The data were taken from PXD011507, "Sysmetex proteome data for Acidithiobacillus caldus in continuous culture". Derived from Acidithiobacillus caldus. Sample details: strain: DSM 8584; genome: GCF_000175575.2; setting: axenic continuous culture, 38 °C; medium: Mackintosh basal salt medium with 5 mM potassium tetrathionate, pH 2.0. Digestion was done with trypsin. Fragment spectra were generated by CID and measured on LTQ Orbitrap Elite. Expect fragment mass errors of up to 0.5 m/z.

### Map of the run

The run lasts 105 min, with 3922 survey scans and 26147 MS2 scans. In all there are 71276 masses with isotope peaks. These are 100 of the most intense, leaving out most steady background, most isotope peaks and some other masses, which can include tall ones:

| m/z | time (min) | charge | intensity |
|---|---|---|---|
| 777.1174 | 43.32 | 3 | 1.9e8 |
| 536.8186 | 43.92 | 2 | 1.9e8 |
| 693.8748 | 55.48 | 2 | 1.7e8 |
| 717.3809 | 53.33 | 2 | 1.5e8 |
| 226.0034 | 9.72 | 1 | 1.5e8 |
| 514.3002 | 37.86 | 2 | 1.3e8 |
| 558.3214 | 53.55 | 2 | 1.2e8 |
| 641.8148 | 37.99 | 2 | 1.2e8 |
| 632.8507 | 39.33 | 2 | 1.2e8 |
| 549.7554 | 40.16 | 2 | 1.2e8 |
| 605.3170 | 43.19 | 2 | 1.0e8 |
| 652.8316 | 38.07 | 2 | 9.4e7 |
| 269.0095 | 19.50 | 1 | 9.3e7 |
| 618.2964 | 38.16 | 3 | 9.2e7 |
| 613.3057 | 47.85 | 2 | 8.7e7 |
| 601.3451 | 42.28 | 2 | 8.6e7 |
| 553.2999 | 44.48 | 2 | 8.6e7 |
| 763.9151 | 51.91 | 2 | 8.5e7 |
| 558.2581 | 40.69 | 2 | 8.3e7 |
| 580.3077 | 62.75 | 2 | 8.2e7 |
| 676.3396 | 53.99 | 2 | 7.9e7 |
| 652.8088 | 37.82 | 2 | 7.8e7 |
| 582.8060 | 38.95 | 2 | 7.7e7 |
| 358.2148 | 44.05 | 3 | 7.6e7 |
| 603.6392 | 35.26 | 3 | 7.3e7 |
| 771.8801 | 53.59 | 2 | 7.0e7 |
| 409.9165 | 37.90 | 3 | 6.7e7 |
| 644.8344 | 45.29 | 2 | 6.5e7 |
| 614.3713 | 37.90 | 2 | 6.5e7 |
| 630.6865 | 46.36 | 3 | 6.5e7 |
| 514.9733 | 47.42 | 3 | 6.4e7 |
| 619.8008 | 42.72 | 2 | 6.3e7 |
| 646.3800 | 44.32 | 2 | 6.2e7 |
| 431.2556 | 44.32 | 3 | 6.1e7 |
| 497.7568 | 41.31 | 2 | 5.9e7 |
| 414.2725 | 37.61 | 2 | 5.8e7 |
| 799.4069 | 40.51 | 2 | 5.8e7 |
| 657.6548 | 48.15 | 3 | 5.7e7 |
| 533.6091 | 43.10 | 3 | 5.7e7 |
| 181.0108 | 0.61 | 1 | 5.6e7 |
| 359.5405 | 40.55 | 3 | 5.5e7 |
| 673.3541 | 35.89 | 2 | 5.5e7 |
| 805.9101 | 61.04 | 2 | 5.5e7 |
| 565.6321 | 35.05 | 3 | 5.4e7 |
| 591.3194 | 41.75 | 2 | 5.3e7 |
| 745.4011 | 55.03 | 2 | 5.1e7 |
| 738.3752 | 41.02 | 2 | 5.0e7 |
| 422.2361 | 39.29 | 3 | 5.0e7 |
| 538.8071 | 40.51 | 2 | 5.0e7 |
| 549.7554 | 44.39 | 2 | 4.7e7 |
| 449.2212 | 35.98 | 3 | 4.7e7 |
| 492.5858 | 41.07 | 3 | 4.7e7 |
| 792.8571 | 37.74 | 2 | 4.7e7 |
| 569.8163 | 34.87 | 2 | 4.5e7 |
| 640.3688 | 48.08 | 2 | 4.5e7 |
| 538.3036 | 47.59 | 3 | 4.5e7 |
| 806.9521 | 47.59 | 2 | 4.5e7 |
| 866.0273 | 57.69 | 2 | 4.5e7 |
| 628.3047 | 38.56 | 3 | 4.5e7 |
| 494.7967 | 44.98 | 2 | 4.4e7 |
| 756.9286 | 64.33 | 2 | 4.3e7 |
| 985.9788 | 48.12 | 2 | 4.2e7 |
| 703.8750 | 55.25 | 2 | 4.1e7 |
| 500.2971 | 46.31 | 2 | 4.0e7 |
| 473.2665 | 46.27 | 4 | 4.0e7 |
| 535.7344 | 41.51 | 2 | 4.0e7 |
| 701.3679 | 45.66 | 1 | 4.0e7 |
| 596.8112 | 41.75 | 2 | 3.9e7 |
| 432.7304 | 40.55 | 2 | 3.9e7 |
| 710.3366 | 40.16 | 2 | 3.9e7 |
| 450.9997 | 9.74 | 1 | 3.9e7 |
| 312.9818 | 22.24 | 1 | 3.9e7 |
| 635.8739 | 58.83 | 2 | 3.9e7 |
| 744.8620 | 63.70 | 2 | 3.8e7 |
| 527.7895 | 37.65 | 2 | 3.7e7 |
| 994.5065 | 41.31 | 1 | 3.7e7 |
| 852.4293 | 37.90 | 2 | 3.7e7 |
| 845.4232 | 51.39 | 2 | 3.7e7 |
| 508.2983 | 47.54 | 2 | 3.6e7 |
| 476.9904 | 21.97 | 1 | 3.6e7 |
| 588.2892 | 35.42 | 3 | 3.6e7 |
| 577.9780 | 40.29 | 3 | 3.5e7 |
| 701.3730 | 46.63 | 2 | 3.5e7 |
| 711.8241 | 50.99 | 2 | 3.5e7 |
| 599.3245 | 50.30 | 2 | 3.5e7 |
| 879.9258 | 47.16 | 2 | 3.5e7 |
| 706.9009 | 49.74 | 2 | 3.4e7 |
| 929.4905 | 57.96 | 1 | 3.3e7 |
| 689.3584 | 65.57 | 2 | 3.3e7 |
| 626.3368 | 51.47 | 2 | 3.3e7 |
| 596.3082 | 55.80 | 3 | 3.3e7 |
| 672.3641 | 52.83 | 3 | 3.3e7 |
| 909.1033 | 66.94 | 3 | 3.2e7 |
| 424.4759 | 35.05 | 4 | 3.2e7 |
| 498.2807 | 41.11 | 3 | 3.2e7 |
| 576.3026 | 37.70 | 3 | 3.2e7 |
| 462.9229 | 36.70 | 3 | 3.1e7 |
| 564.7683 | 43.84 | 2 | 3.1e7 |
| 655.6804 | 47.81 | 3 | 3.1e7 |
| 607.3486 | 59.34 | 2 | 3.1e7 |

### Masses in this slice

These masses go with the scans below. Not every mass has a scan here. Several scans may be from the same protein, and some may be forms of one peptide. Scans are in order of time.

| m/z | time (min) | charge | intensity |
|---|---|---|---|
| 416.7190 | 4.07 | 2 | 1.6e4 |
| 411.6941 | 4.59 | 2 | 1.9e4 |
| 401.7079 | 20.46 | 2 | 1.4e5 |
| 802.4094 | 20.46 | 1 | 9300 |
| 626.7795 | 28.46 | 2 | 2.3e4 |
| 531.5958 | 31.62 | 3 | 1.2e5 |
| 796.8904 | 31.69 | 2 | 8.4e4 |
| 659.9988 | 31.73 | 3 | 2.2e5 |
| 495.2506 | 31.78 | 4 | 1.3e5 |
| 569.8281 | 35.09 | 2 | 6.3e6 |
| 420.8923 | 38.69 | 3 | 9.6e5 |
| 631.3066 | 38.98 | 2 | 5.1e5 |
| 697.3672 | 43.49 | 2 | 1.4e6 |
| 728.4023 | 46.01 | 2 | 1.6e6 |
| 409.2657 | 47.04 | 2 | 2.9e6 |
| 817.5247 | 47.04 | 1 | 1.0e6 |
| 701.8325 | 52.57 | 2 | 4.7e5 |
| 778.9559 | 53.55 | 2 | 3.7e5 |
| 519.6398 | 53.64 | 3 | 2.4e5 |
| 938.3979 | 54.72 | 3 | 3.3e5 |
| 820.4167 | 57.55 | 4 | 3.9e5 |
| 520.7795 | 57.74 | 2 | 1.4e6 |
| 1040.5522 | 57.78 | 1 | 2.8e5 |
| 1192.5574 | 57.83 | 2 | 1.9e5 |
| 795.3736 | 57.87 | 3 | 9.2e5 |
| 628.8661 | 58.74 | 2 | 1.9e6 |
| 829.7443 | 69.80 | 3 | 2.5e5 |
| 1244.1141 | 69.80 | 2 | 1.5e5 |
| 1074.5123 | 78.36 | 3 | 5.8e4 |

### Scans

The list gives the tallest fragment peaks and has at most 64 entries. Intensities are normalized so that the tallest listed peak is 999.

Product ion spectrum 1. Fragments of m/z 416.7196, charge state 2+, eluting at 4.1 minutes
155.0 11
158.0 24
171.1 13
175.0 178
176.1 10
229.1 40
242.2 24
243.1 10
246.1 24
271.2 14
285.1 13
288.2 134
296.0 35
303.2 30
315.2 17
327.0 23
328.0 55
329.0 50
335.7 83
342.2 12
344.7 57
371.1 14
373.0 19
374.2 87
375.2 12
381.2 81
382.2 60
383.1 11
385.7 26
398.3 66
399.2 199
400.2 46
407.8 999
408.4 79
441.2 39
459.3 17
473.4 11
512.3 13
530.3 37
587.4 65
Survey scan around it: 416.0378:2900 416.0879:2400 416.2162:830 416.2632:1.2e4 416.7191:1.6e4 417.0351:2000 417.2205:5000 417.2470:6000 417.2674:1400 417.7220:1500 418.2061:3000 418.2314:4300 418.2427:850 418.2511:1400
Peptide matches:
* SGTGGVAQR: secure
Source protein: Penicillin-binding protein activator LpoB (BAE27_14900, A0A1E7YWK0)
Fragment annotation:
155.0 11 unknown
158.0 24 y1-NH3
171.1 13 unknown
175.0 178 y1
176.1 10 unknown
229.1 40 unknown
242.2 24 unknown
243.1 10 unknown
246.1 24 b3
271.2 14 unknown
285.1 13 unknown
288.2 134 unknown
296.0 35 unknown
303.2 30 unknown
315.2 17 unknown
327.0 23 unknown
328.0 55 unknown
329.0 50 unknown
335.7 83 y7-H2O(2+)
342.2 12 unknown
344.7 57 y7(2+)
371.1 14 unknown
373.0 19 unknown
374.2 87 y3
375.2 12 y3+i
381.2 81 unknown
382.2 60 unknown
383.1 11 unknown
385.7 26 unknown
398.3 66 unknown
399.2 199 unknown
400.2 46 unknown
407.8 999 precursor-H2O(2+)
408.4 79 unknown
441.2 39 b6-H2O
459.3 17 unknown
473.4 11 unknown
512.3 13 unknown
530.3 37 unknown
587.4 65 y6

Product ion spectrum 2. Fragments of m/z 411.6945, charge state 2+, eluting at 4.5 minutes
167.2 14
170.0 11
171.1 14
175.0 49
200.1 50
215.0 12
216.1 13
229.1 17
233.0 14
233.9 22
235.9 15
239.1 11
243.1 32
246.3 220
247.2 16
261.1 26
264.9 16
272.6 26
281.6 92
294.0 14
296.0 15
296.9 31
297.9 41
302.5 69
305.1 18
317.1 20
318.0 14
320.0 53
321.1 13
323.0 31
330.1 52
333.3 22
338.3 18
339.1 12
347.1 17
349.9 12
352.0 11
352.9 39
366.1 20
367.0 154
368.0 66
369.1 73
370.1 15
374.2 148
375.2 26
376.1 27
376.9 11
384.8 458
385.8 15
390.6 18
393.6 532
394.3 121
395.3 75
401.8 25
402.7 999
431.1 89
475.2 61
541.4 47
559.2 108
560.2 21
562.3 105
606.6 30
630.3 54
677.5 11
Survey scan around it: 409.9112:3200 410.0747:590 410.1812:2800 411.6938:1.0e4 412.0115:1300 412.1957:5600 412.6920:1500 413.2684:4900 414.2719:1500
Peptide matches:
* EMSTQAR: probable
Source protein: Ferritin (BAE27_00160, A0A1E7YYE3)
Fragment annotation:
167.2 14 unknown
170.0 11 unknown
171.1 14 unknown
175.0 49 y1
200.1 50 unknown
215.0 12 unknown
216.1 13 unknown
229.1 17 unknown
233.0 14 unknown
233.9 22 unknown
235.9 15 unknown
239.1 11 unknown
243.1 32 b2-H2O
246.3 220 y2
247.2 16 unknown
261.1 26 b2
264.9 16 unknown
272.6 26 unknown
281.6 92 y5(2+)
294.0 14 unknown
296.0 15 unknown
296.9 31 unknown
297.9 41 unknown
302.5 69 unknown
305.1 18 unknown
317.1 20 unknown
318.0 14 unknown
320.0 53 unknown
321.1 13 unknown
323.0 31 unknown
330.1 52 b3-H2O
333.3 22 unknown
338.3 18 unknown
339.1 12 unknown
347.1 17 unknown
349.9 12 unknown
352.0 11 unknown
352.9 39 unknown
366.1 20 unknown
367.0 154 unknown
368.0 66 unknown
369.1 73 unknown
370.1 15 unknown
374.2 148 y3
375.2 26 y3+i
376.1 27 unknown
376.9 11 unknown
384.8 458 unknown
385.8 15 unknown
390.6 18 unknown
393.6 532 unknown
394.3 121 unknown
395.3 75 unknown
401.8 25 unknown
402.7 999 precursor-H2O(2+)
431.1 89 b4-H2O
475.2 61 y4
541.4 47 unknown
559.2 108 b5-H2O
560.2 21 unknown
562.3 105 y5
606.6 30 unknown
630.3 54 b6-H2O
677.5 11 unknown

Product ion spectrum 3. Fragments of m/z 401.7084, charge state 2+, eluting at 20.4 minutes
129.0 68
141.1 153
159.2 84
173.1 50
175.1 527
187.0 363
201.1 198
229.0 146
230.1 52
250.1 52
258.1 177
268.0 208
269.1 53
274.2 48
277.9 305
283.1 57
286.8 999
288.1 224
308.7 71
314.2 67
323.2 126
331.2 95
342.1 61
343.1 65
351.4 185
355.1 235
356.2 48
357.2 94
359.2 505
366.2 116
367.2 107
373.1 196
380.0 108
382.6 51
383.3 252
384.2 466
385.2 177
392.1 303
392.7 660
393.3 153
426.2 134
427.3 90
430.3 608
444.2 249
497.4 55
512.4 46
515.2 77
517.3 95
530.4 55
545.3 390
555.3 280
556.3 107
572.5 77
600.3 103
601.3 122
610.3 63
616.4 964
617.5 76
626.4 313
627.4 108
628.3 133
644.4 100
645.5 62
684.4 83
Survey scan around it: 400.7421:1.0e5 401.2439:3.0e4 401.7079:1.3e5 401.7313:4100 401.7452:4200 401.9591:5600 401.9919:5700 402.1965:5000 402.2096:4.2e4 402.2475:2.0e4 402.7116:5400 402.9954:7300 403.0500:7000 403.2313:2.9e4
Peptide matches:
* ADADAAIR: secure
Source protein: Phosphate-specific transport system accessory protein PhoU (BAE27_13545, A0A1E7YJX2)
Fragment annotation:
129.0 68 unknown
141.1 153 unknown
159.2 84 unknown
173.1 50 unknown
175.1 527 y1
187.0 363 b2
201.1 198 unknown
229.0 146 unknown
230.1 52 unknown
250.1 52 unknown
258.1 177 b3
268.0 208 unknown
269.1 53 unknown
274.2 48 unknown
277.9 305 unknown
283.1 57 unknown
286.8 999 unknown
288.1 224 y2
308.7 71 y6(2+)
314.2 67 unknown
323.2 126 unknown
331.2 95 unknown
342.1 61 unknown
343.1 65 unknown
351.4 185 unknown
355.1 235 b4-H2O
356.2 48 b4-H2O+i
357.2 94 unknown
359.2 505 y3
366.2 116 y7(2+)
367.2 107 unknown
373.1 196 b4
380.0 108 unknown
382.6 51 unknown
383.3 252 unknown
384.2 466 unknown
385.2 177 unknown
392.1 303 unknown
392.7 660 precursor-H2O(2+)
393.3 153 unknown
426.2 134 b5-H2O
427.3 90 unknown
430.3 608 y4
444.2 249 b5
497.4 55 unknown
512.4 46 unknown
515.2 77 b6
517.3 95 unknown
530.4 55 unknown
545.3 390 y5
555.3 280 unknown
556.3 107 unknown
572.5 77 unknown
600.3 103 a7
601.3 122 unknown
610.3 63 b7-H2O
616.4 964 y6
617.5 76 y6+i
626.4 313 unknown
627.4 108 unknown
628.3 133 b7
644.4 100 unknown
645.5 62 unknown
684.4 83 unknown

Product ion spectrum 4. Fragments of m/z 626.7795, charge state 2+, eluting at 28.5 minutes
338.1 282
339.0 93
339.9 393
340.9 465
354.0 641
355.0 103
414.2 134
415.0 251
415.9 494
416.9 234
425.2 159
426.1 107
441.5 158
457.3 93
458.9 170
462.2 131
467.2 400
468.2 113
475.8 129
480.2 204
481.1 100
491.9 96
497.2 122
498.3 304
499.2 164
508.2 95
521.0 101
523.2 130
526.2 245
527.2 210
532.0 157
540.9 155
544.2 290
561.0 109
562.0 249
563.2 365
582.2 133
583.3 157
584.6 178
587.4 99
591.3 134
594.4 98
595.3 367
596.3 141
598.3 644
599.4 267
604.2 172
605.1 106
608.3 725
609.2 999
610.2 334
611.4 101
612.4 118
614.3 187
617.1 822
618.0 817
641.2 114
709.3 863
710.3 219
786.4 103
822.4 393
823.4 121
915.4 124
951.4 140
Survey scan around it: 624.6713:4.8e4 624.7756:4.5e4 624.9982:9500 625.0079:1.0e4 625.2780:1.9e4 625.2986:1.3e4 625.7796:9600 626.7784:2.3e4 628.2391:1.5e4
Peptide matches:
* GDEELNQEYR: secure
Source protein: Phosphate-specific transport system accessory protein PhoU (BAE27_13545, A0A1E7YJX2)
Fragment annotation:
338.1 282 y2
339.0 93 unknown
339.9 393 unknown
340.9 465 unknown
354.0 641 unknown
355.0 103 unknown
414.2 134 unknown
415.0 251 unknown
415.9 494 unknown
416.9 234 unknown
425.2 159 unknown
426.1 107 unknown
441.5 158 unknown
457.3 93 unknown
458.9 170 unknown
462.2 131 unknown
467.2 400 y3
468.2 113 y3+i
475.8 129 unknown
480.2 204 unknown
481.1 100 unknown
491.9 96 unknown
497.2 122 unknown
498.3 304 unknown
499.2 164 unknown
508.2 95 unknown
521.0 101 unknown
523.2 130 unknown
526.2 245 b5-H2O
527.2 210 unknown
532.0 157 unknown
540.9 155 y8(2+)
544.2 290 b5
561.0 109 unknown
562.0 249 unknown
563.2 365 unknown
582.2 133 unknown
583.3 157 unknown
584.6 178 unknown
587.4 99 unknown
591.3 134 unknown
594.4 98 unknown
595.3 367 y4
596.3 141 y4+i
598.3 644 y9(2+)
599.4 267 unknown
604.2 172 unknown
605.1 106 unknown
608.3 725 unknown
609.2 999 unknown
610.2 334 unknown
611.4 101 unknown
612.4 118 unknown
614.3 187 unknown
617.1 822 unknown
618.0 817 unknown
641.2 114 b6-NH3
709.3 863 y5
710.3 219 y5+i
786.4 103 b7
822.4 393 y6
823.4 121 y6+i
915.4 124 b8
951.4 140 y7

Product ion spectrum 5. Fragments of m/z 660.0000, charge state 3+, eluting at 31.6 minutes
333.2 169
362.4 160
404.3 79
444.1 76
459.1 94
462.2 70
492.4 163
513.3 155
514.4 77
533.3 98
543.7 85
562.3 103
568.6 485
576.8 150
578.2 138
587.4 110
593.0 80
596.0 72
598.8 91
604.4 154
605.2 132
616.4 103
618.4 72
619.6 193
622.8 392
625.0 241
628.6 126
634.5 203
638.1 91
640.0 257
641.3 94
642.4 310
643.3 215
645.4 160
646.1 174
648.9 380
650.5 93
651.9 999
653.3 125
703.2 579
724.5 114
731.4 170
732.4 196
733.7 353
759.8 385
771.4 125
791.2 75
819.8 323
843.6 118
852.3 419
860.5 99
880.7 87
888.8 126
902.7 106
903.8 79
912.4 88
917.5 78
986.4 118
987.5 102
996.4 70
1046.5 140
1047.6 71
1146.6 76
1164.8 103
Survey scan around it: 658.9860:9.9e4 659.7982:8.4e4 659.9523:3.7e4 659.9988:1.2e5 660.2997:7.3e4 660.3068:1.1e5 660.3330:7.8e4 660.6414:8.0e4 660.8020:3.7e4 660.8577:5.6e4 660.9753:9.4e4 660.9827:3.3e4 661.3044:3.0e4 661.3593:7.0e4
Peptide matches:
* IARGDEELNQEYRGATR: secure
Source protein: Phosphate-specific transport system accessory protein PhoU (BAE27_13545, A0A1E7YJX2)
Fragment annotation:
333.2 169 unknown
362.4 160 y6(2+)
404.3 79 y4
444.1 76 unknown
459.1 94 unknown
462.2 70 unknown
492.4 163 unknown
513.3 155 b5
514.4 77 unknown
533.3 98 unknown
543.7 85 unknown
562.3 103 unknown
568.6 485 b15(3+)
576.8 150 unknown
578.2 138 unknown
587.4 110 unknown
593.0 80 unknown
596.0 72 unknown
598.8 91 y15(3+)
604.4 154 y10(2+)
605.2 132 unknown
616.4 103 unknown
618.4 72 unknown
619.6 193 unknown
622.8 392 unknown
625.0 241 unknown
628.6 126 b11(2+)
634.5 203 unknown
638.1 91 unknown
640.0 257 unknown
641.3 94 unknown
642.4 310 b6
643.3 215 unknown
645.4 160 unknown
646.1 174 unknown
648.9 380 unknown
650.5 93 unknown
651.9 999 unknown
653.3 125 unknown
703.2 579 unknown
724.5 114 unknown
731.4 170 unknown
732.4 196 unknown
733.7 353 y12(2+)
759.8 385 unknown
771.4 125 b7
791.2 75 y13(2+)
819.8 323 y14(2+)
843.6 118 unknown
852.3 419 y7 or b15(2+)
860.5 99 unknown
880.7 87 unknown
888.8 126 unknown
902.7 106 b16(2+)
903.8 79 unknown
912.4 88 unknown
917.5 78 unknown
986.4 118 unknown
987.5 102 unknown
996.4 70 unknown
1046.5 140 unknown
1047.6 71 unknown
1146.6 76 unknown
1164.8 103 unknown

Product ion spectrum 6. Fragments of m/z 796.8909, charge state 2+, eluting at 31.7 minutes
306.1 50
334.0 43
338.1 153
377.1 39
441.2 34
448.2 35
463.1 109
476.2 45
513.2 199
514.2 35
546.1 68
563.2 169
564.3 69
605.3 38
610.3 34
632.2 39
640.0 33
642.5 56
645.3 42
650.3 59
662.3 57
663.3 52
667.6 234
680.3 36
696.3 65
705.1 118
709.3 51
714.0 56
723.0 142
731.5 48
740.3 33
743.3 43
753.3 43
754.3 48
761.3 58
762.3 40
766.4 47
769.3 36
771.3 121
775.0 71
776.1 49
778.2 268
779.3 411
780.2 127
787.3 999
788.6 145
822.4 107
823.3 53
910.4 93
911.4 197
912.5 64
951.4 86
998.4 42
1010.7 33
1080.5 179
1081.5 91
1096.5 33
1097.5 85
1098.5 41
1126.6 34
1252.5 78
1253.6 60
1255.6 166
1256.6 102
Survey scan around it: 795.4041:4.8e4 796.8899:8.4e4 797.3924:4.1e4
Compared with scan 4, the neutral mass is about 340.22 Da heavier. The peaks in common include that scan's y2, y5, y6 and y7. Moved by the same mass: that scan's b7 to 1126.6 (b10 here), b8 to 1255.6 (b11 here).
Peptide matches:
* IARGDEELNQEYR: secure
Source protein: Phosphate-specific transport system accessory protein PhoU (BAE27_13545, A0A1E7YJX2)
Fragment annotation:
306.1 50 unknown
334.0 43 unknown
338.1 153 y2
377.1 39 unknown
441.2 34 unknown
448.2 35 unknown
463.1 109 unknown
476.2 45 y7(2+)
513.2 199 b5
514.2 35 b5+i
546.1 68 unknown
563.2 169 unknown
564.3 69 unknown
605.3 38 unknown
610.3 34 unknown
632.2 39 unknown
640.0 33 unknown
642.5 56 unknown
645.3 42 unknown
650.3 59 unknown
662.3 57 unknown
663.3 52 unknown
667.6 234 unknown
680.3 36 unknown
696.3 65 unknown
705.1 118 unknown
709.3 51 y5
714.0 56 unknown
723.0 142 unknown
731.5 48 unknown
740.3 33 y12(2+)
743.3 43 unknown
753.3 43 b7-H2O
754.3 48 b7-NH3
761.3 58 unknown
762.3 40 unknown
766.4 47 unknown
769.3 36 unknown
771.3 121 b7
775.0 71 unknown
776.1 49 unknown
778.2 268 unknown
779.3 411 unknown
780.2 127 unknown
787.3 999 unknown
788.6 145 unknown
822.4 107 y6
823.3 53 y6+i
910.4 93 unknown
911.4 197 unknown
912.5 64 unknown
951.4 86 y7
998.4 42 b9
1010.7 33 unknown
1080.5 179 y8
1081.5 91 y8+i
1096.5 33 unknown
1097.5 85 unknown
1098.5 41 unknown
1126.6 34 b10
1252.5 78 y10
1253.6 60 y10+i
1255.6 166 b11
1256.6 102 b11+i

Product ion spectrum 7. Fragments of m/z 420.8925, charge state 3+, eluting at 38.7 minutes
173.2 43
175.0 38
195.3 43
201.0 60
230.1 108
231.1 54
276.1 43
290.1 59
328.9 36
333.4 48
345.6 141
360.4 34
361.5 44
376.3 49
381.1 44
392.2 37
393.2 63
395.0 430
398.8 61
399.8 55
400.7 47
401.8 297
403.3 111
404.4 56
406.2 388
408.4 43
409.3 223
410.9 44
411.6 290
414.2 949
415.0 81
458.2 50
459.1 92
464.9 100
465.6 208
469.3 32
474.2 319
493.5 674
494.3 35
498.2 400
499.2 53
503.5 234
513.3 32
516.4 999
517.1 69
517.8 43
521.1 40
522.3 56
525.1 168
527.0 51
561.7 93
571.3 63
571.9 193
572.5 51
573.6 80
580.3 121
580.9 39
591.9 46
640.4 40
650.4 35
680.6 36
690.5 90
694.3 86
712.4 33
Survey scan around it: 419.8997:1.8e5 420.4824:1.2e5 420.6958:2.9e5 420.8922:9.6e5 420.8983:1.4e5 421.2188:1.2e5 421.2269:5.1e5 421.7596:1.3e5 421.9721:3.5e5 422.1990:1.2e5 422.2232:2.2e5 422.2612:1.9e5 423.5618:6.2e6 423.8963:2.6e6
Peptide matches:
* TQDLLGGDWKK: secure
Source protein: Penicillin-binding protein activator LpoB (BAE27_14900, A0A1E7YWK0)
Fragment annotation:
173.2 43 unknown
175.0 38 unknown
195.3 43 unknown
201.0 60 unknown
230.1 108 b2
231.1 54 unknown
276.1 43 unknown
290.1 59 unknown
328.9 36 unknown
333.4 48 unknown
345.6 141 unknown
360.4 34 unknown
361.5 44 unknown
376.3 49 unknown
381.1 44 unknown
392.2 37 unknown
393.2 63 unknown
395.0 430 unknown
398.8 61 unknown
399.8 55 unknown
400.7 47 unknown
401.8 297 unknown
403.3 111 unknown
404.4 56 unknown
406.2 388 unknown
408.4 43 unknown
409.3 223 unknown
410.9 44 unknown
411.6 290 unknown
414.2 949 unknown
415.0 81 unknown
458.2 50 b4
459.1 92 y8(2+)
464.9 100 unknown
465.6 208 unknown
469.3 32 unknown
474.2 319 unknown
493.5 674 unknown
494.3 35 unknown
498.2 400 unknown
499.2 53 unknown
503.5 234 unknown
513.3 32 unknown
516.4 999 y9(2+)
517.1 69 unknown
517.8 43 unknown
521.1 40 unknown
522.3 56 unknown
525.1 168 unknown
527.0 51 unknown
561.7 93 unknown
571.3 63 unknown
571.9 193 unknown
572.5 51 unknown
573.6 80 unknown
580.3 121 y10(2+)
580.9 39 unknown
591.9 46 unknown
640.4 40 unknown
650.4 35 unknown
680.6 36 unknown
690.5 90 y6
694.3 86 unknown
712.4 33 unknown

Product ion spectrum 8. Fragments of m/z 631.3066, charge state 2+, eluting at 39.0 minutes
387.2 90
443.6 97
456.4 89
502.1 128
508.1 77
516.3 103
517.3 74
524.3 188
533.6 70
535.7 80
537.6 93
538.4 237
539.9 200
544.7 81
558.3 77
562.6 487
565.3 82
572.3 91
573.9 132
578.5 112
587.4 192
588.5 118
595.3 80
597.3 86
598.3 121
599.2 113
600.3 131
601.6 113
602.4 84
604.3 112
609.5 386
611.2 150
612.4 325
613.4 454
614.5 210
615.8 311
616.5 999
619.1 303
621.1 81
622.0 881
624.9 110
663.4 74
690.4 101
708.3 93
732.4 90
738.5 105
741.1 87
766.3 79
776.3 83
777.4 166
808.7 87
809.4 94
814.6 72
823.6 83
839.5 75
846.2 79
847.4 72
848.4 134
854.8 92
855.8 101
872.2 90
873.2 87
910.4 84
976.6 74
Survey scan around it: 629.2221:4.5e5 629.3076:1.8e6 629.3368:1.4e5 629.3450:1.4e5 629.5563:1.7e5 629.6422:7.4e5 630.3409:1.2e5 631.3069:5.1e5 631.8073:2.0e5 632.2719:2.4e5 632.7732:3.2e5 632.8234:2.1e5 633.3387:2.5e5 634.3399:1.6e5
Peptide matches:
* DVHAMGEYALR: probable
Source protein: Phosphate-specific transport system accessory protein PhoU (BAE27_13545, A0A1E7YJX2)
Fragment annotation:
387.2 90 unknown
443.6 97 unknown
456.4 89 unknown
502.1 128 unknown
508.1 77 unknown
516.3 103 unknown
517.3 74 unknown
524.3 188 y9(2+)
533.6 70 unknown
535.7 80 unknown
537.6 93 unknown
538.4 237 unknown
539.9 200 unknown
544.7 81 unknown
558.3 77 unknown
562.6 487 unknown
565.3 82 unknown
572.3 91 unknown
573.9 132 y10(2+)
578.5 112 unknown
587.4 192 unknown
588.5 118 unknown
595.3 80 unknown
597.3 86 unknown
598.3 121 unknown
599.2 113 unknown
600.3 131 unknown
601.6 113 unknown
602.4 84 unknown
604.3 112 unknown
609.5 386 unknown
611.2 150 b6
612.4 325 unknown
613.4 454 unknown
614.5 210 unknown
615.8 311 unknown
616.5 999 unknown
619.1 303 unknown
621.1 81 unknown
622.0 881 precursor-H2O(2+)
624.9 110 unknown
663.4 74 unknown
690.4 101 unknown
708.3 93 y6
732.4 90 unknown
738.5 105 unknown
741.1 87 unknown
766.3 79 unknown
776.3 83 unknown
777.4 166 unknown
808.7 87 unknown
809.4 94 unknown
814.6 72 unknown
823.6 83 unknown
839.5 75 y7
846.2 79 unknown
847.4 72 unknown
848.4 134 unknown
854.8 92 unknown
855.8 101 unknown
872.2 90 unknown
873.2 87 unknown
910.4 84 y8
976.6 74 unknown

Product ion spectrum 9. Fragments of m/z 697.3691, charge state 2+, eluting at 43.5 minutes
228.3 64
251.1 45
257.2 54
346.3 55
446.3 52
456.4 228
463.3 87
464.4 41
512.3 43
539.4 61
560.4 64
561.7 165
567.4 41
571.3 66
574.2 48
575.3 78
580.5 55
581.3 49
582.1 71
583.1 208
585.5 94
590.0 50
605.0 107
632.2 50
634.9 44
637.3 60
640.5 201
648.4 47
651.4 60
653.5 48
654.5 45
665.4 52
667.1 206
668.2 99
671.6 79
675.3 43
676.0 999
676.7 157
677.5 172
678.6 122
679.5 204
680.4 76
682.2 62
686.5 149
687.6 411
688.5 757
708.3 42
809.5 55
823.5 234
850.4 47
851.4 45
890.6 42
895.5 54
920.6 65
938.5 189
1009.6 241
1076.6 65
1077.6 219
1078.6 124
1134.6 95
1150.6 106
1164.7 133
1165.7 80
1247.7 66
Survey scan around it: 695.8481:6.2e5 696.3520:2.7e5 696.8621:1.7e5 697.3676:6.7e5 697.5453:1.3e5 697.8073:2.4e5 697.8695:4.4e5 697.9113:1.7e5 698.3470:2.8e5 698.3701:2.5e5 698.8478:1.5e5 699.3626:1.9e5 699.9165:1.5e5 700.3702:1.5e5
Peptide matches:
* [Carbamyl]-AAAQWHTEPVIK: favoured
Source protein: Ferritin (BAE27_00160, A0A1E7YYE3), if the peptide is right
Fragment annotation:
228.3 64 unknown
251.1 45 unknown
257.2 54 b3
346.3 55 unknown
446.3 52 unknown
456.4 228 y4
463.3 87 unknown
464.4 41 unknown
512.3 43 unknown
539.4 61 unknown
560.4 64 unknown
561.7 165 unknown
567.4 41 y5-H2O
571.3 66 b5
574.2 48 unknown
575.3 78 unknown
580.5 55 unknown
581.3 49 unknown
582.1 71 unknown
583.1 208 unknown
585.5 94 y5
590.0 50 unknown
605.0 107 y10(2+)
632.2 50 unknown
634.9 44 unknown
637.3 60 unknown
640.5 201 y11(2+)
648.4 47 unknown
651.4 60 unknown
653.5 48 unknown
654.5 45 unknown
665.4 52 unknown
667.1 206 unknown
668.2 99 unknown
671.6 79 unknown
675.3 43 unknown
676.0 999 unknown
676.7 157 unknown
677.5 172 unknown
678.6 122 unknown
679.5 204 unknown
680.4 76 unknown
682.2 62 unknown
686.5 149 y6
687.6 411 unknown
688.5 757 precursor-H2O(2+)
708.3 42 b6
809.5 55 b7
823.5 234 y7
850.4 47 unknown
851.4 45 unknown
890.6 42 unknown
895.5 54 unknown
920.6 65 b8-H2O
938.5 189 b8
1009.6 241 y8
1076.6 65 unknown
1077.6 219 unknown
1078.6 124 unknown
1134.6 95 b10
1150.6 106 unknown
1164.7 133 unknown
1165.7 80 unknown
1247.7 66 b11

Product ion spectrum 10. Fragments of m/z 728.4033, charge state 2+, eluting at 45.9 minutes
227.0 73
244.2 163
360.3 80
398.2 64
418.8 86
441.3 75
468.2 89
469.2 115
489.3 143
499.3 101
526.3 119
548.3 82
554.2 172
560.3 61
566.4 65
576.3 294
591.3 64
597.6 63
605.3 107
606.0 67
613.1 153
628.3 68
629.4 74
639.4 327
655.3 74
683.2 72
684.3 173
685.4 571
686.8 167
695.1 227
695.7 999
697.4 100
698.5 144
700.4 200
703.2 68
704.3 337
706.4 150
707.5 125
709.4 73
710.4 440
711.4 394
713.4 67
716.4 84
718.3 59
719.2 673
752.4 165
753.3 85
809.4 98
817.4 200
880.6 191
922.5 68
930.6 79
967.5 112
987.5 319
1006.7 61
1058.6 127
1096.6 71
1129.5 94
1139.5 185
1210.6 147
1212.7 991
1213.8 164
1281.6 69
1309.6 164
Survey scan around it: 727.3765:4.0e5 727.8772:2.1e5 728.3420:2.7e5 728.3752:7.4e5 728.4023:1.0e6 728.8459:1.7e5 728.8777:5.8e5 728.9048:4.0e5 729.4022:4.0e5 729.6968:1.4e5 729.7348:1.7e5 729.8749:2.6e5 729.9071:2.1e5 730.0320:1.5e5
Peptide matches:
* AAALAAGILQSEGQR: secure
Source protein: Penicillin-binding protein activator LpoB (BAE27_14900, A0A1E7YWK0)
Fragment annotation:
227.0 73 unknown
244.2 163 unknown
360.3 80 y3
398.2 64 b5
418.8 86 unknown
441.3 75 a6
468.2 89 unknown
469.2 115 b6
489.3 143 y4
499.3 101 unknown
526.3 119 b7
548.3 82 unknown
554.2 172 unknown
560.3 61 unknown
566.4 65 unknown
576.3 294 y5
591.3 64 unknown
597.6 63 unknown
605.3 107 unknown
606.0 67 unknown
613.1 153 unknown
628.3 68 unknown
629.4 74 unknown
639.4 327 b8
655.3 74 unknown
683.2 72 unknown
684.3 173 unknown
685.4 571 unknown
686.8 167 unknown
695.1 227 unknown
695.7 999 unknown
697.4 100 unknown
698.5 144 unknown
700.4 200 unknown
703.2 68 unknown
704.3 337 y6
706.4 150 unknown
707.5 125 unknown
709.4 73 unknown
710.4 440 unknown
711.4 394 unknown
713.4 67 unknown
716.4 84 unknown
718.3 59 unknown
719.2 673 precursor-H2O(2+)
752.4 165 b9
753.3 85 b9+i
809.4 98 unknown
817.4 200 y7
880.6 191 b10
922.5 68 unknown
930.6 79 y8
967.5 112 b11
987.5 319 y9
1006.7 61 unknown
1058.6 127 y10
1096.6 71 b12
1129.5 94 y11
1139.5 185 unknown
1210.6 147 unknown
1212.7 991 unknown
1213.8 164 unknown
1281.6 69 b14
1309.6 164 unknown

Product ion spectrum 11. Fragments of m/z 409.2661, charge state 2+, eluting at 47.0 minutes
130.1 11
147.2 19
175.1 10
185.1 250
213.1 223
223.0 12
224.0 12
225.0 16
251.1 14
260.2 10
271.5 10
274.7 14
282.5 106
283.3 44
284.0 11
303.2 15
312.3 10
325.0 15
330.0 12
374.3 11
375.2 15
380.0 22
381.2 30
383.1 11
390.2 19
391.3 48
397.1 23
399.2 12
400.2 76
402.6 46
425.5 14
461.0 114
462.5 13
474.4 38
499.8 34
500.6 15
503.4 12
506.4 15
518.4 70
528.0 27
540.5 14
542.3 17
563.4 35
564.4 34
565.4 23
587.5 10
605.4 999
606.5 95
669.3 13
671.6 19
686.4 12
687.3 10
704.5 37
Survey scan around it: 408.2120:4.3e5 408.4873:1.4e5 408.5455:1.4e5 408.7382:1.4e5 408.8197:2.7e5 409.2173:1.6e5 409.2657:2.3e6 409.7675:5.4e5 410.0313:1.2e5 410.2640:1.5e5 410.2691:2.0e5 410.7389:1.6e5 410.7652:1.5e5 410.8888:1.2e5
Peptide matches:
* LVMTLIK: probable
Source protein: Phosphate-specific transport system accessory protein PhoU (BAE27_13545, A0A1E7YJX2)
Fragment annotation:
130.1 11 unknown
147.2 19 unknown
175.1 10 unknown
185.1 250 a2
213.1 223 b2
223.0 12 unknown
224.0 12 unknown
225.0 16 unknown
251.1 14 unknown
260.2 10 unknown
271.5 10 unknown
274.7 14 unknown
282.5 106 unknown
283.3 44 unknown
284.0 11 unknown
303.2 15 unknown
312.3 10 unknown
325.0 15 unknown
330.0 12 unknown
374.3 11 unknown
375.2 15 unknown
380.0 22 unknown
381.2 30 unknown
383.1 11 unknown
390.2 19 unknown
391.3 48 unknown
397.1 23 unknown
399.2 12 unknown
400.2 76 unknown
402.6 46 unknown
425.5 14 unknown
461.0 114 unknown
462.5 13 unknown
474.4 38 y4
499.8 34 unknown
500.6 15 unknown
503.4 12 unknown
506.4 15 unknown
518.4 70 unknown
528.0 27 unknown
540.5 14 unknown
542.3 17 unknown
563.4 35 unknown
564.4 34 unknown
565.4 23 unknown
587.5 10 unknown
605.4 999 y5
606.5 95 y5+i
669.3 13 unknown
671.6 19 unknown
686.4 12 unknown
687.3 10 unknown
704.5 37 y6

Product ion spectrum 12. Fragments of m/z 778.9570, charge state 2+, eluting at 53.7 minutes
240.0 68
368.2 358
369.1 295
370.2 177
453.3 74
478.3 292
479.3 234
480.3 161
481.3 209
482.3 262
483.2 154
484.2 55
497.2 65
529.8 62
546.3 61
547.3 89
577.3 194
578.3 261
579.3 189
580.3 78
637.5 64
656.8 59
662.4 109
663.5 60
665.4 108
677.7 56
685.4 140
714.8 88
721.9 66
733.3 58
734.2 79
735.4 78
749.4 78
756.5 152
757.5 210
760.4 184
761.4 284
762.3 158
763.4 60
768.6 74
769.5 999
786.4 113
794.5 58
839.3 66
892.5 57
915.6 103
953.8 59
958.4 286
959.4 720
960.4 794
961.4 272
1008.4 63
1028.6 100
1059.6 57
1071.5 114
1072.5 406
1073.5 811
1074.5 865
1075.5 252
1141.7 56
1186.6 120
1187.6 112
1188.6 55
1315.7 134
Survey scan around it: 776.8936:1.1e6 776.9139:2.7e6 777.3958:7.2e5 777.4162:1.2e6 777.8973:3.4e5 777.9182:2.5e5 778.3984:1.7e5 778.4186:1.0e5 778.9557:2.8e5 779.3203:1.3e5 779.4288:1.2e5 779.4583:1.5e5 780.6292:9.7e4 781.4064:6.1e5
Peptide matches:
* NLSTLLETPIRTAK: probable
Source protein: Ferritin (BAE27_00160, A0A1E7YYE3)
Fragment annotation:
240.0 68 unknown
368.2 358 unknown
369.1 295 unknown
370.2 177 unknown
453.3 74 unknown
478.3 292 unknown
479.3 234 unknown
480.3 161 unknown
481.3 209 unknown
482.3 262 unknown
483.2 154 unknown
484.2 55 unknown
497.2 65 unknown
529.8 62 unknown
546.3 61 unknown
547.3 89 unknown
577.3 194 unknown
578.3 261 unknown
579.3 189 unknown
580.3 78 unknown
637.5 64 unknown
656.8 59 unknown
662.4 109 unknown
663.5 60 unknown
665.4 108 y12(2+)
677.7 56 unknown
685.4 140 y6
714.8 88 unknown
721.9 66 y13(2+)
733.3 58 unknown
734.2 79 unknown
735.4 78 unknown
749.4 78 unknown
756.5 152 unknown
757.5 210 unknown
760.4 184 unknown
761.4 284 unknown
762.3 158 unknown
763.4 60 unknown
768.6 74 y7-H2O
769.5 999 unknown
786.4 113 y7
794.5 58 unknown
839.3 66 unknown
892.5 57 unknown
915.6 103 y8
953.8 59 unknown
958.4 286 unknown
959.4 720 unknown
960.4 794 unknown
961.4 272 unknown
1008.4 63 unknown
1028.6 100 y9
1059.6 57 unknown
1071.5 114 unknown
1072.5 406 unknown
1073.5 811 unknown
1074.5 865 unknown
1075.5 252 unknown
1141.7 56 y10
1186.6 120 unknown
1187.6 112 unknown
1188.6 55 unknown
1315.7 134 unknown

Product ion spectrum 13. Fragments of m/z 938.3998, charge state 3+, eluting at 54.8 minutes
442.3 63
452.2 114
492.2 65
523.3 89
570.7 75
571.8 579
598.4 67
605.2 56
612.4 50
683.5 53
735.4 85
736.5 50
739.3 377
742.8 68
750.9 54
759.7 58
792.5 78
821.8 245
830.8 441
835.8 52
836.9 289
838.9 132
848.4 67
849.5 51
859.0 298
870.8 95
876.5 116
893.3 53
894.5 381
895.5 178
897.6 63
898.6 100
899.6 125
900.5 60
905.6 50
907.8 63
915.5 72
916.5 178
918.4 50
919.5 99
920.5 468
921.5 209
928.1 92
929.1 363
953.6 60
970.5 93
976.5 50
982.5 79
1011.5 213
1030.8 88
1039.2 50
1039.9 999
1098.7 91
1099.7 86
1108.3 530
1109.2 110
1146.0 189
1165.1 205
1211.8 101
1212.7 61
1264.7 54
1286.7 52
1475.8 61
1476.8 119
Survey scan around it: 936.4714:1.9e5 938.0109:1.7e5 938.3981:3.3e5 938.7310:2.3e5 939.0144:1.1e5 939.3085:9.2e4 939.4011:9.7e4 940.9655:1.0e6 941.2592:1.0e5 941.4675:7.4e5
Peptide matches: not identified

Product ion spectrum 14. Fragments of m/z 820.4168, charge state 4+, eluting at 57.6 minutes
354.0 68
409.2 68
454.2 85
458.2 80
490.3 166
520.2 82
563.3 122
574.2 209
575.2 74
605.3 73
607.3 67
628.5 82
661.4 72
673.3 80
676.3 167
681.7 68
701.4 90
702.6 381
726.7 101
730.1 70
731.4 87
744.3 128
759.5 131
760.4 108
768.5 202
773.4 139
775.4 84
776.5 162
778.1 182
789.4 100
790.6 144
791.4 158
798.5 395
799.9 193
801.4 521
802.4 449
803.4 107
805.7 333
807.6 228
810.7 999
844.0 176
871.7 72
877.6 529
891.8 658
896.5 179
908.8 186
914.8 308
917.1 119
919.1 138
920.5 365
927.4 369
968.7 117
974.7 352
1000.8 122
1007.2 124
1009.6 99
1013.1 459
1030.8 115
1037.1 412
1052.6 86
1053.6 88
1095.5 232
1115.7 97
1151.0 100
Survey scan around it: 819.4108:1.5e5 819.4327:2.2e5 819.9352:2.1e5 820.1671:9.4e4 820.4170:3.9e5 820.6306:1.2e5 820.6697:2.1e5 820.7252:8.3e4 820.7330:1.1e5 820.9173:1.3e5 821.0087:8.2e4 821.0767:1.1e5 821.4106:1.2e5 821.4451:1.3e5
Peptide matches: no peptide assigned

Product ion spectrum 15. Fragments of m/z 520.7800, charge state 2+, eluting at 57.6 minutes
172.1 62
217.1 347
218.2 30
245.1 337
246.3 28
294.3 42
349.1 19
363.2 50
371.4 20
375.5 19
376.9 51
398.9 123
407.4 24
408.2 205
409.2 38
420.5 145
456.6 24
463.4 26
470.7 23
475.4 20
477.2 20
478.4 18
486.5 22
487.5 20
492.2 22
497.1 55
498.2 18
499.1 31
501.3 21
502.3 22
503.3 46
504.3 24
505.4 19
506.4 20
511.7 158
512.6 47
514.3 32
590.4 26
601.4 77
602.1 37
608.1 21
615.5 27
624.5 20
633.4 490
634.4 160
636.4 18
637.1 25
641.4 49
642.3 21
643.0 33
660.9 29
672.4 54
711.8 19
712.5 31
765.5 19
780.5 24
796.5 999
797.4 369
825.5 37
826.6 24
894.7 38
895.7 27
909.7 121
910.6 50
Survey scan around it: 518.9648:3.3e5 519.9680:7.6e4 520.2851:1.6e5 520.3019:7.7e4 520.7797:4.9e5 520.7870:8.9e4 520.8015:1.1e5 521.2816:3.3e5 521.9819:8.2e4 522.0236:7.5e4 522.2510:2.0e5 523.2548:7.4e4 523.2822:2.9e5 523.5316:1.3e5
Peptide matches:
* MLYPELFK: secure
Source protein: Ferritin (BAE27_00160, A0A1E7YYE3)
Fragment annotation:
172.1 62 unknown
217.1 347 a2
218.2 30 unknown
245.1 337 b2
246.3 28 unknown
294.3 42 y2
349.1 19 unknown
363.2 50 unknown
371.4 20 unknown
375.5 19 unknown
376.9 51 unknown
398.9 123 y6(2+)
407.4 24 y3
408.2 205 b3
409.2 38 b3+i
420.5 145 unknown
456.6 24 unknown
463.4 26 unknown
470.7 23 unknown
475.4 20 unknown
477.2 20 unknown
478.4 18 unknown
486.5 22 unknown
487.5 20 unknown
492.2 22 unknown
497.1 55 unknown
498.2 18 unknown
499.1 31 unknown
501.3 21 unknown
502.3 22 unknown
503.3 46 unknown
504.3 24 unknown
505.4 19 unknown
506.4 20 unknown
511.7 158 precursor-H2O(2+)
512.6 47 unknown
514.3 32 unknown
590.4 26 unknown
601.4 77 unknown
602.1 37 unknown
608.1 21 unknown
615.5 27 y5-H2O
624.5 20 unknown
633.4 490 y5
634.4 160 unknown
636.4 18 unknown
637.1 25 unknown
641.4 49 unknown
642.3 21 unknown
643.0 33 unknown
660.9 29 unknown
672.4 54 unknown
711.8 19 unknown
712.5 31 unknown
765.5 19 unknown
780.5 24 unknown
796.5 999 y6
797.4 369 y6+i
825.5 37 unknown
826.6 24 unknown
894.7 38 unknown
895.7 27 unknown
909.7 121 y7
910.6 50 y7+i

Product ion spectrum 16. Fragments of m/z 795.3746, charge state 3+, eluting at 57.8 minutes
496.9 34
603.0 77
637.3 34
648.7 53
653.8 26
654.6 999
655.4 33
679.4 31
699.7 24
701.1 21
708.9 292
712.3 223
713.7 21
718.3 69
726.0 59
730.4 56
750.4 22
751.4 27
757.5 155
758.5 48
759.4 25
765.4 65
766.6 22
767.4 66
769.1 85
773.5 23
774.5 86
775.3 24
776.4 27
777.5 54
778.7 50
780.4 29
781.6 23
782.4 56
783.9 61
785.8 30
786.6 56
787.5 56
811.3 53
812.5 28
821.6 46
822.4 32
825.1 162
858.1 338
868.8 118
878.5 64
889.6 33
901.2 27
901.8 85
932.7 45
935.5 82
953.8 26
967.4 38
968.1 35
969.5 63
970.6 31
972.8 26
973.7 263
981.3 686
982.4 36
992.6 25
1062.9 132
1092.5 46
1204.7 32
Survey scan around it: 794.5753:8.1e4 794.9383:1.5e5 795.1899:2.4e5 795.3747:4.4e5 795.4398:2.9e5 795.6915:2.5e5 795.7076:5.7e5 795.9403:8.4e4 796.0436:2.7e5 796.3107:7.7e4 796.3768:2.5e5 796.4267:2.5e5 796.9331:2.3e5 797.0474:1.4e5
Peptide matches:
* EMYPQDSVQSHLPDPGWLER: secure
Source protein: Ferritin (BAE27_00160, A0A1E7YYE3)
Fragment annotation:
496.9 34 unknown
603.0 77 unknown
637.3 34 unknown
648.7 53 unknown
653.8 26 unknown
654.6 999 unknown
655.4 33 unknown
679.4 31 unknown
699.7 24 unknown
701.1 21 unknown
708.9 292 unknown
712.3 223 unknown
713.7 21 unknown
718.3 69 unknown
726.0 59 unknown
730.4 56 unknown
750.4 22 unknown
751.4 27 unknown
757.5 155 y6
758.5 48 y6+i
759.4 25 unknown
765.4 65 unknown
766.6 22 unknown
767.4 66 y13(2+)
769.1 85 unknown
773.5 23 unknown
774.5 86 unknown
775.3 24 unknown
776.4 27 unknown
777.5 54 unknown
778.7 50 unknown
780.4 29 unknown
781.6 23 unknown
782.4 56 unknown
783.9 61 unknown
785.8 30 unknown
786.6 56 unknown
787.5 56 unknown
811.3 53 unknown
812.5 28 unknown
821.6 46 unknown
822.4 32 unknown
825.1 162 unknown
858.1 338 unknown
868.8 118 y15(2+)
878.5 64 unknown
889.6 33 unknown
901.2 27 unknown
901.8 85 unknown
932.7 45 unknown
935.5 82 unknown
953.8 26 unknown
967.4 38 unknown
968.1 35 unknown
969.5 63 y8
970.6 31 y8+i
972.8 26 unknown
973.7 263 unknown
981.3 686 y17(2+)
982.4 36 unknown
992.6 25 unknown
1062.9 132 y18(2+)
1092.5 46 unknown
1204.7 32 unknown

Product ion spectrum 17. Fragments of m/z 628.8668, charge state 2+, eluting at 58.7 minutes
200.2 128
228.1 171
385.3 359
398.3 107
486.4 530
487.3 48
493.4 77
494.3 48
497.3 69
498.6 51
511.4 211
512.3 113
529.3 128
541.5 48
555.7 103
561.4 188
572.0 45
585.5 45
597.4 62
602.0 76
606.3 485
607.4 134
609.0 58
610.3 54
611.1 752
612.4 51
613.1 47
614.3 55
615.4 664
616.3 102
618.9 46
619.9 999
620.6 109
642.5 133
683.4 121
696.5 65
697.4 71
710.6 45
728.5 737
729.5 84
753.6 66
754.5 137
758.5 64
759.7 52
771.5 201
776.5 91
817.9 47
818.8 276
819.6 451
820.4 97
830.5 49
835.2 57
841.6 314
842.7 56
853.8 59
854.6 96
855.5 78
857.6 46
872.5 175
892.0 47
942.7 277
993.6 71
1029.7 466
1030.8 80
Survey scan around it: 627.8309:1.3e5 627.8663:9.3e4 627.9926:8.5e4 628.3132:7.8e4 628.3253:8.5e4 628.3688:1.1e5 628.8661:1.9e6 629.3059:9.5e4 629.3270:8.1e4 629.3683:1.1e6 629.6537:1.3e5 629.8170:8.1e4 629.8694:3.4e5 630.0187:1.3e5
Relative to scan 12, this peptide measures about 300.18 Da lighter. Moved by the same mass: scan 12's y6 to 385.3 (y3 here), y7 to 486.4 (y4 here), y8 to 615.4 (y5 here), y9 to 728.5 (y6 here), y10 to 841.6 (y7 here).
Peptide matches:
* NLSTLLETPIR: secure
Source protein: Ferritin (BAE27_00160, A0A1E7YYE3)
Fragment annotation:
200.2 128 a2
228.1 171 b2
385.3 359 y3
398.3 107 b4-H2O
486.4 530 y4
487.3 48 y4+i
493.4 77 unknown
494.3 48 unknown
497.3 69 unknown
498.6 51 unknown
511.4 211 b5-H2O
512.3 113 unknown
529.3 128 b5
541.5 48 unknown
555.7 103 unknown
561.4 188 unknown
572.0 45 y10(2+)
585.5 45 unknown
597.4 62 y5-H2O
602.0 76 unknown
606.3 485 unknown
607.4 134 unknown
609.0 58 unknown
610.3 54 unknown
611.1 752 unknown
612.4 51 unknown
613.1 47 unknown
614.3 55 unknown
615.4 664 y5
616.3 102 y5+i
618.9 46 unknown
619.9 999 precursor-H2O(2+)
620.6 109 unknown
642.5 133 b6
683.4 121 unknown
696.5 65 unknown
697.4 71 unknown
710.6 45 y6-H2O
728.5 737 y6
729.5 84 y6+i
753.6 66 b7-H2O
754.5 137 b7-NH3
758.5 64 unknown
759.7 52 unknown
771.5 201 b7
776.5 91 unknown
817.9 47 unknown
818.8 276 unknown
819.6 451 unknown
820.4 97 unknown
830.5 49 unknown
835.2 57 unknown
841.6 314 y7
842.7 56 y7+i
853.8 59 unknown
854.6 96 b8-H2O
855.5 78 unknown
857.6 46 unknown
872.5 175 b8
892.0 47 unknown
942.7 277 y8
993.6 71 unknown
1029.7 466 y9
1030.8 80 y9+i

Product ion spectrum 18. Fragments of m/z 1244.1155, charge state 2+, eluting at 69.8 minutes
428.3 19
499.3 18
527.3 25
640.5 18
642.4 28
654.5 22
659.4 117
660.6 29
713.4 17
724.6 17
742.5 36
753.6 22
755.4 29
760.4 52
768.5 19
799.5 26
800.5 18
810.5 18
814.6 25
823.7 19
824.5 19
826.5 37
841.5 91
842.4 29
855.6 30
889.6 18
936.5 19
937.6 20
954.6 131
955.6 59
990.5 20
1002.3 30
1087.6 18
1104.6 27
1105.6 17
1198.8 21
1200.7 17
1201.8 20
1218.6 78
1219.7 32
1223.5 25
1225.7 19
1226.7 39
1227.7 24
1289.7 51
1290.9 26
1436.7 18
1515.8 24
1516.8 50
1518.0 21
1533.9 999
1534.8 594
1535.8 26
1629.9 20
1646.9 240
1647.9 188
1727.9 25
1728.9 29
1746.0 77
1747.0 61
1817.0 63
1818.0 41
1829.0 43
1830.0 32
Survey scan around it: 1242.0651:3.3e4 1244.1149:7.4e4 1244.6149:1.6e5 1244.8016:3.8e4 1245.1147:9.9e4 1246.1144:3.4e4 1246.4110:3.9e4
Peptide matches:
* AQDVAWAVLPFANNTETPMANAR: secure
Source protein: Penicillin-binding protein activator LpoB (BAE27_14900, A0A1E7YWK0)
Fragment annotation:
428.3 19 unknown
499.3 18 unknown
527.3 25 unknown
640.5 18 unknown
642.4 28 y6-NH3
654.5 22 b6-NH3
659.4 117 y6
660.6 29 y6+i
713.4 17 unknown
724.6 17 unknown
742.5 36 unknown
753.6 22 unknown
755.4 29 unknown
760.4 52 y7
768.5 19 unknown
799.5 26 unknown
800.5 18 unknown
810.5 18 unknown
814.6 25 unknown
823.7 19 unknown
824.5 19 b8-NH3
826.5 37 unknown
841.5 91 b8
842.4 29 b8+i
855.6 30 unknown
889.6 18 y8
936.5 19 unknown
937.6 20 b9-NH3
954.6 131 b9
955.6 59 b9+i
990.5 20 y9
1002.3 30 y18(2+)
1087.6 18 unknown
1104.6 27 y10
1105.6 17 y10+i
1198.8 21 b11
1200.7 17 unknown
1201.8 20 unknown
1218.6 78 y11
1219.7 32 y11+i
1223.5 25 unknown
1225.7 19 unknown
1226.7 39 unknown
1227.7 24 unknown
1289.7 51 y12
1290.9 26 y12+i
1436.7 18 unknown
1515.8 24 y14-H2O
1516.8 50 y14-NH3
1518.0 21 y14-NH3+i
1533.9 999 y14
1534.8 594 y14+i
1535.8 26 unknown
1629.9 20 y15-NH3
1646.9 240 y15
1647.9 188 y15+i
1727.9 25 unknown
1728.9 29 y16-NH3
1746.0 77 y16
1747.0 61 y16+i
1817.0 63 y17
1818.0 41 y17+i
1829.0 43 b17
1830.0 32 b17+i

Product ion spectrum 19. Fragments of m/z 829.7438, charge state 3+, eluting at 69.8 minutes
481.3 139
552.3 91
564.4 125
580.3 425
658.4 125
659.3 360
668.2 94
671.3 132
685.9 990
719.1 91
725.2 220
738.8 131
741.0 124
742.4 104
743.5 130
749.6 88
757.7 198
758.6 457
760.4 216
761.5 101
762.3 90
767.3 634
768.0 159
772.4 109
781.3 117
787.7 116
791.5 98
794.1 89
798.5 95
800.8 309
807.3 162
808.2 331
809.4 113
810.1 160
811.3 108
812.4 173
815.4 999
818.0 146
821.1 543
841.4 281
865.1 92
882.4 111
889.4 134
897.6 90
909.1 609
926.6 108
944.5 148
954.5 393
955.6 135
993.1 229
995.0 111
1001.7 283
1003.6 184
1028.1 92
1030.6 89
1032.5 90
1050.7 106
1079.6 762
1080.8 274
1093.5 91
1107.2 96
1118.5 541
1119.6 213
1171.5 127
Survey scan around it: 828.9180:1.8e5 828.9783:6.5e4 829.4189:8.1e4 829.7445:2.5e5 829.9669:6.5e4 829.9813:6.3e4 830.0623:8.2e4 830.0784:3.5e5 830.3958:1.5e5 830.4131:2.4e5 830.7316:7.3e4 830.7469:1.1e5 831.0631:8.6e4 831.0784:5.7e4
The same neutral mass as scan 18, at another charge and at about the same time. The peaks in common include scan 18's b8, b9, y6, y7 and y8.
Peptide matches:
* AQDVAWAVLPFANNTETPMANAR: probable
Source protein: Penicillin-binding protein activator LpoB (BAE27_14900, A0A1E7YWK0)
Fragment annotation:
481.3 139 unknown
552.3 91 unknown
564.4 125 unknown
580.3 425 unknown
658.4 125 unknown
659.3 360 y6
668.2 94 unknown
671.3 132 b6
685.9 990 unknown
719.1 91 y13(2+)
725.2 220 unknown
738.8 131 unknown
741.0 124 unknown
742.4 104 b7 or y7-H2O
743.5 130 unknown
749.6 88 b14(2+)
757.7 198 unknown
758.6 457 unknown
760.4 216 y7
761.5 101 y7+i
762.3 90 unknown
767.3 634 y14(2+)
768.0 159 unknown
772.4 109 unknown
781.3 117 unknown
787.7 116 unknown
791.5 98 unknown
794.1 89 unknown
798.5 95 unknown
800.8 309 unknown
807.3 162 unknown
808.2 331 unknown
809.4 113 unknown
810.1 160 unknown
811.3 108 unknown
812.4 173 unknown
815.4 999 unknown
818.0 146 unknown
821.1 543 unknown
841.4 281 b8
865.1 92 unknown
882.4 111 unknown
889.4 134 y8
897.6 90 unknown
909.1 609 y17(2+)
926.6 108 unknown
944.5 148 unknown
954.5 393 b9
955.6 135 b9+i
993.1 229 unknown
995.0 111 unknown
1001.7 283 unknown
1003.6 184 unknown
1028.1 92 unknown
1030.6 89 unknown
1032.5 90 unknown
1050.7 106 unknown
1079.6 762 unknown
1080.8 274 unknown
1093.5 91 unknown
1107.2 96 unknown
1118.5 541 unknown
1119.6 213 unknown
1171.5 127 unknown

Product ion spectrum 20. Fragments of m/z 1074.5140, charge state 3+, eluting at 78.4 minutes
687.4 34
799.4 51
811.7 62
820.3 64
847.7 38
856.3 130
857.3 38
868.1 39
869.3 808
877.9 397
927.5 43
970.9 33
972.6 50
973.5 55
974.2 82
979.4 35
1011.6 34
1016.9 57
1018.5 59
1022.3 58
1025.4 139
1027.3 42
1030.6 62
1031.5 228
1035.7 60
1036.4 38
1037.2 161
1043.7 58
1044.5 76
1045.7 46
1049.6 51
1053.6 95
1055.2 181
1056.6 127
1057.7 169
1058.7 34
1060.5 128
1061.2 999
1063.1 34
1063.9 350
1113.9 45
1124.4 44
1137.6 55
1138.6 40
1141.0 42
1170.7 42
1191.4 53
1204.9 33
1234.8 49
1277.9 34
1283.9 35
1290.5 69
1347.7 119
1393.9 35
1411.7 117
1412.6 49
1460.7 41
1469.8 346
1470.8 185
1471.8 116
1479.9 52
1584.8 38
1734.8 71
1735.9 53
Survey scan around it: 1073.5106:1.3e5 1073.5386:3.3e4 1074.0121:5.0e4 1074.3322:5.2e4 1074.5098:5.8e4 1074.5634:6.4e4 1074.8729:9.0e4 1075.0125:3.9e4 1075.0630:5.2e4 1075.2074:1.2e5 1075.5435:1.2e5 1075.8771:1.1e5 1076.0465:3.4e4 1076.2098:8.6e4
Peptide matches: not identified

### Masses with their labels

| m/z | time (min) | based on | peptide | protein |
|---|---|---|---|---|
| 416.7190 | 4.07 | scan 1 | SGTGGVAQR | Penicillin-binding protein activator LpoB (A0A1E7YWK0) |
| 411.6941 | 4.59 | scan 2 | EMSTQAR | Ferritin (A0A1E7YYE3) |
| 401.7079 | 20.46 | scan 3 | ADADAAIR | Phosphate-specific transport system accessory protein PhoU (A0A1E7YJX2) |
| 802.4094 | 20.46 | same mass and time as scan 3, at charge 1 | ADADAAIR | Phosphate-specific transport system accessory protein PhoU (A0A1E7YJX2) |
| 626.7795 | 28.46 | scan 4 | GDEELNQEYR | Phosphate-specific transport system accessory protein PhoU (A0A1E7YJX2) |
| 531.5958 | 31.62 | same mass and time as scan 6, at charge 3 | IARGDEELNQEYR | Phosphate-specific transport system accessory protein PhoU (A0A1E7YJX2) |
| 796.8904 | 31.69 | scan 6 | IARGDEELNQEYR | Phosphate-specific transport system accessory protein PhoU (A0A1E7YJX2) |
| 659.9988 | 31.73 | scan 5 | IARGDEELNQEYRGATR | Phosphate-specific transport system accessory protein PhoU (A0A1E7YJX2) |
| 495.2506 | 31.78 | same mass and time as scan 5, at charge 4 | IARGDEELNQEYRGATR | Phosphate-specific transport system accessory protein PhoU (A0A1E7YJX2) |
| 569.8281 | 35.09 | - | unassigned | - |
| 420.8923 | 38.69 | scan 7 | TQDLLGGDWKK | Penicillin-binding protein activator LpoB (A0A1E7YWK0) |
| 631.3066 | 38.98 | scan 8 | DVHAMGEYALR | Phosphate-specific transport system accessory protein PhoU (A0A1E7YJX2) |
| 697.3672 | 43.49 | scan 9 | [Carbamyl]-AAAQWHTEPVIK (uncertain) | Ferritin (A0A1E7YYE3), if the peptide is right |
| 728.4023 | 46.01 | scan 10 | AAALAAGILQSEGQR | Penicillin-binding protein activator LpoB (A0A1E7YWK0) |
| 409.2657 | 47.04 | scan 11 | LVMTLIK | Phosphate-specific transport system accessory protein PhoU (A0A1E7YJX2) |
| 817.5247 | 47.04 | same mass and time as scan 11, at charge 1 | LVMTLIK | Phosphate-specific transport system accessory protein PhoU (A0A1E7YJX2) |
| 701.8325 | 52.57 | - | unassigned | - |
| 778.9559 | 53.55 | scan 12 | NLSTLLETPIRTAK | Ferritin (A0A1E7YYE3) |
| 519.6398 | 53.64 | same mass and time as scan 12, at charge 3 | NLSTLLETPIRTAK | Ferritin (A0A1E7YYE3) |
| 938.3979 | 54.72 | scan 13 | unassigned | - |
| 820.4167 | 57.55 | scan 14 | unassigned | - |
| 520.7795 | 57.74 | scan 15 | MLYPELFK | Ferritin (A0A1E7YYE3) |
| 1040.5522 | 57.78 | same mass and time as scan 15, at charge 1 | MLYPELFK | Ferritin (A0A1E7YYE3) |
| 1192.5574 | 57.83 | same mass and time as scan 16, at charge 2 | EMYPQDSVQSHLPDPGWLER | Ferritin (A0A1E7YYE3) |
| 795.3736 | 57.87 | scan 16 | EMYPQDSVQSHLPDPGWLER | Ferritin (A0A1E7YYE3) |
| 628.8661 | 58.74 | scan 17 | NLSTLLETPIR | Ferritin (A0A1E7YYE3) |
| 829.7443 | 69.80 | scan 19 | AQDVAWAVLPFANNTETPMANAR | Penicillin-binding protein activator LpoB (A0A1E7YWK0) |
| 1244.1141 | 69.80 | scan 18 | AQDVAWAVLPFANNTETPMANAR | Penicillin-binding protein activator LpoB (A0A1E7YWK0) |
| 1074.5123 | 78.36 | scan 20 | unassigned | - |

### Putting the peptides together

- Scans 1, 7, 10, 18 and 19: 4 peptides of Penicillin-binding protein activator LpoB (BAE27_14900, A0A1E7YWK0). These scans cover residues 33-70, 81-91 and 158-166 of its 178 residues.
- Scans 2, 12, 15, 16 and 17: 5 peptides of Ferritin (BAE27_00160, A0A1E7YYE3). These scans cover residues 1-8, 207-226, 249-262 and 270-276 of its 283 residues. Scan 9 may belong here too.
- Scans 3, 4, 5, 6, 8 and 11: 6 peptides of Phosphate-specific transport system accessory protein PhoU (BAE27_13545, A0A1E7YJX2). These scans cover residues 85-91, 127-137 and 149-173 of its 239 residues.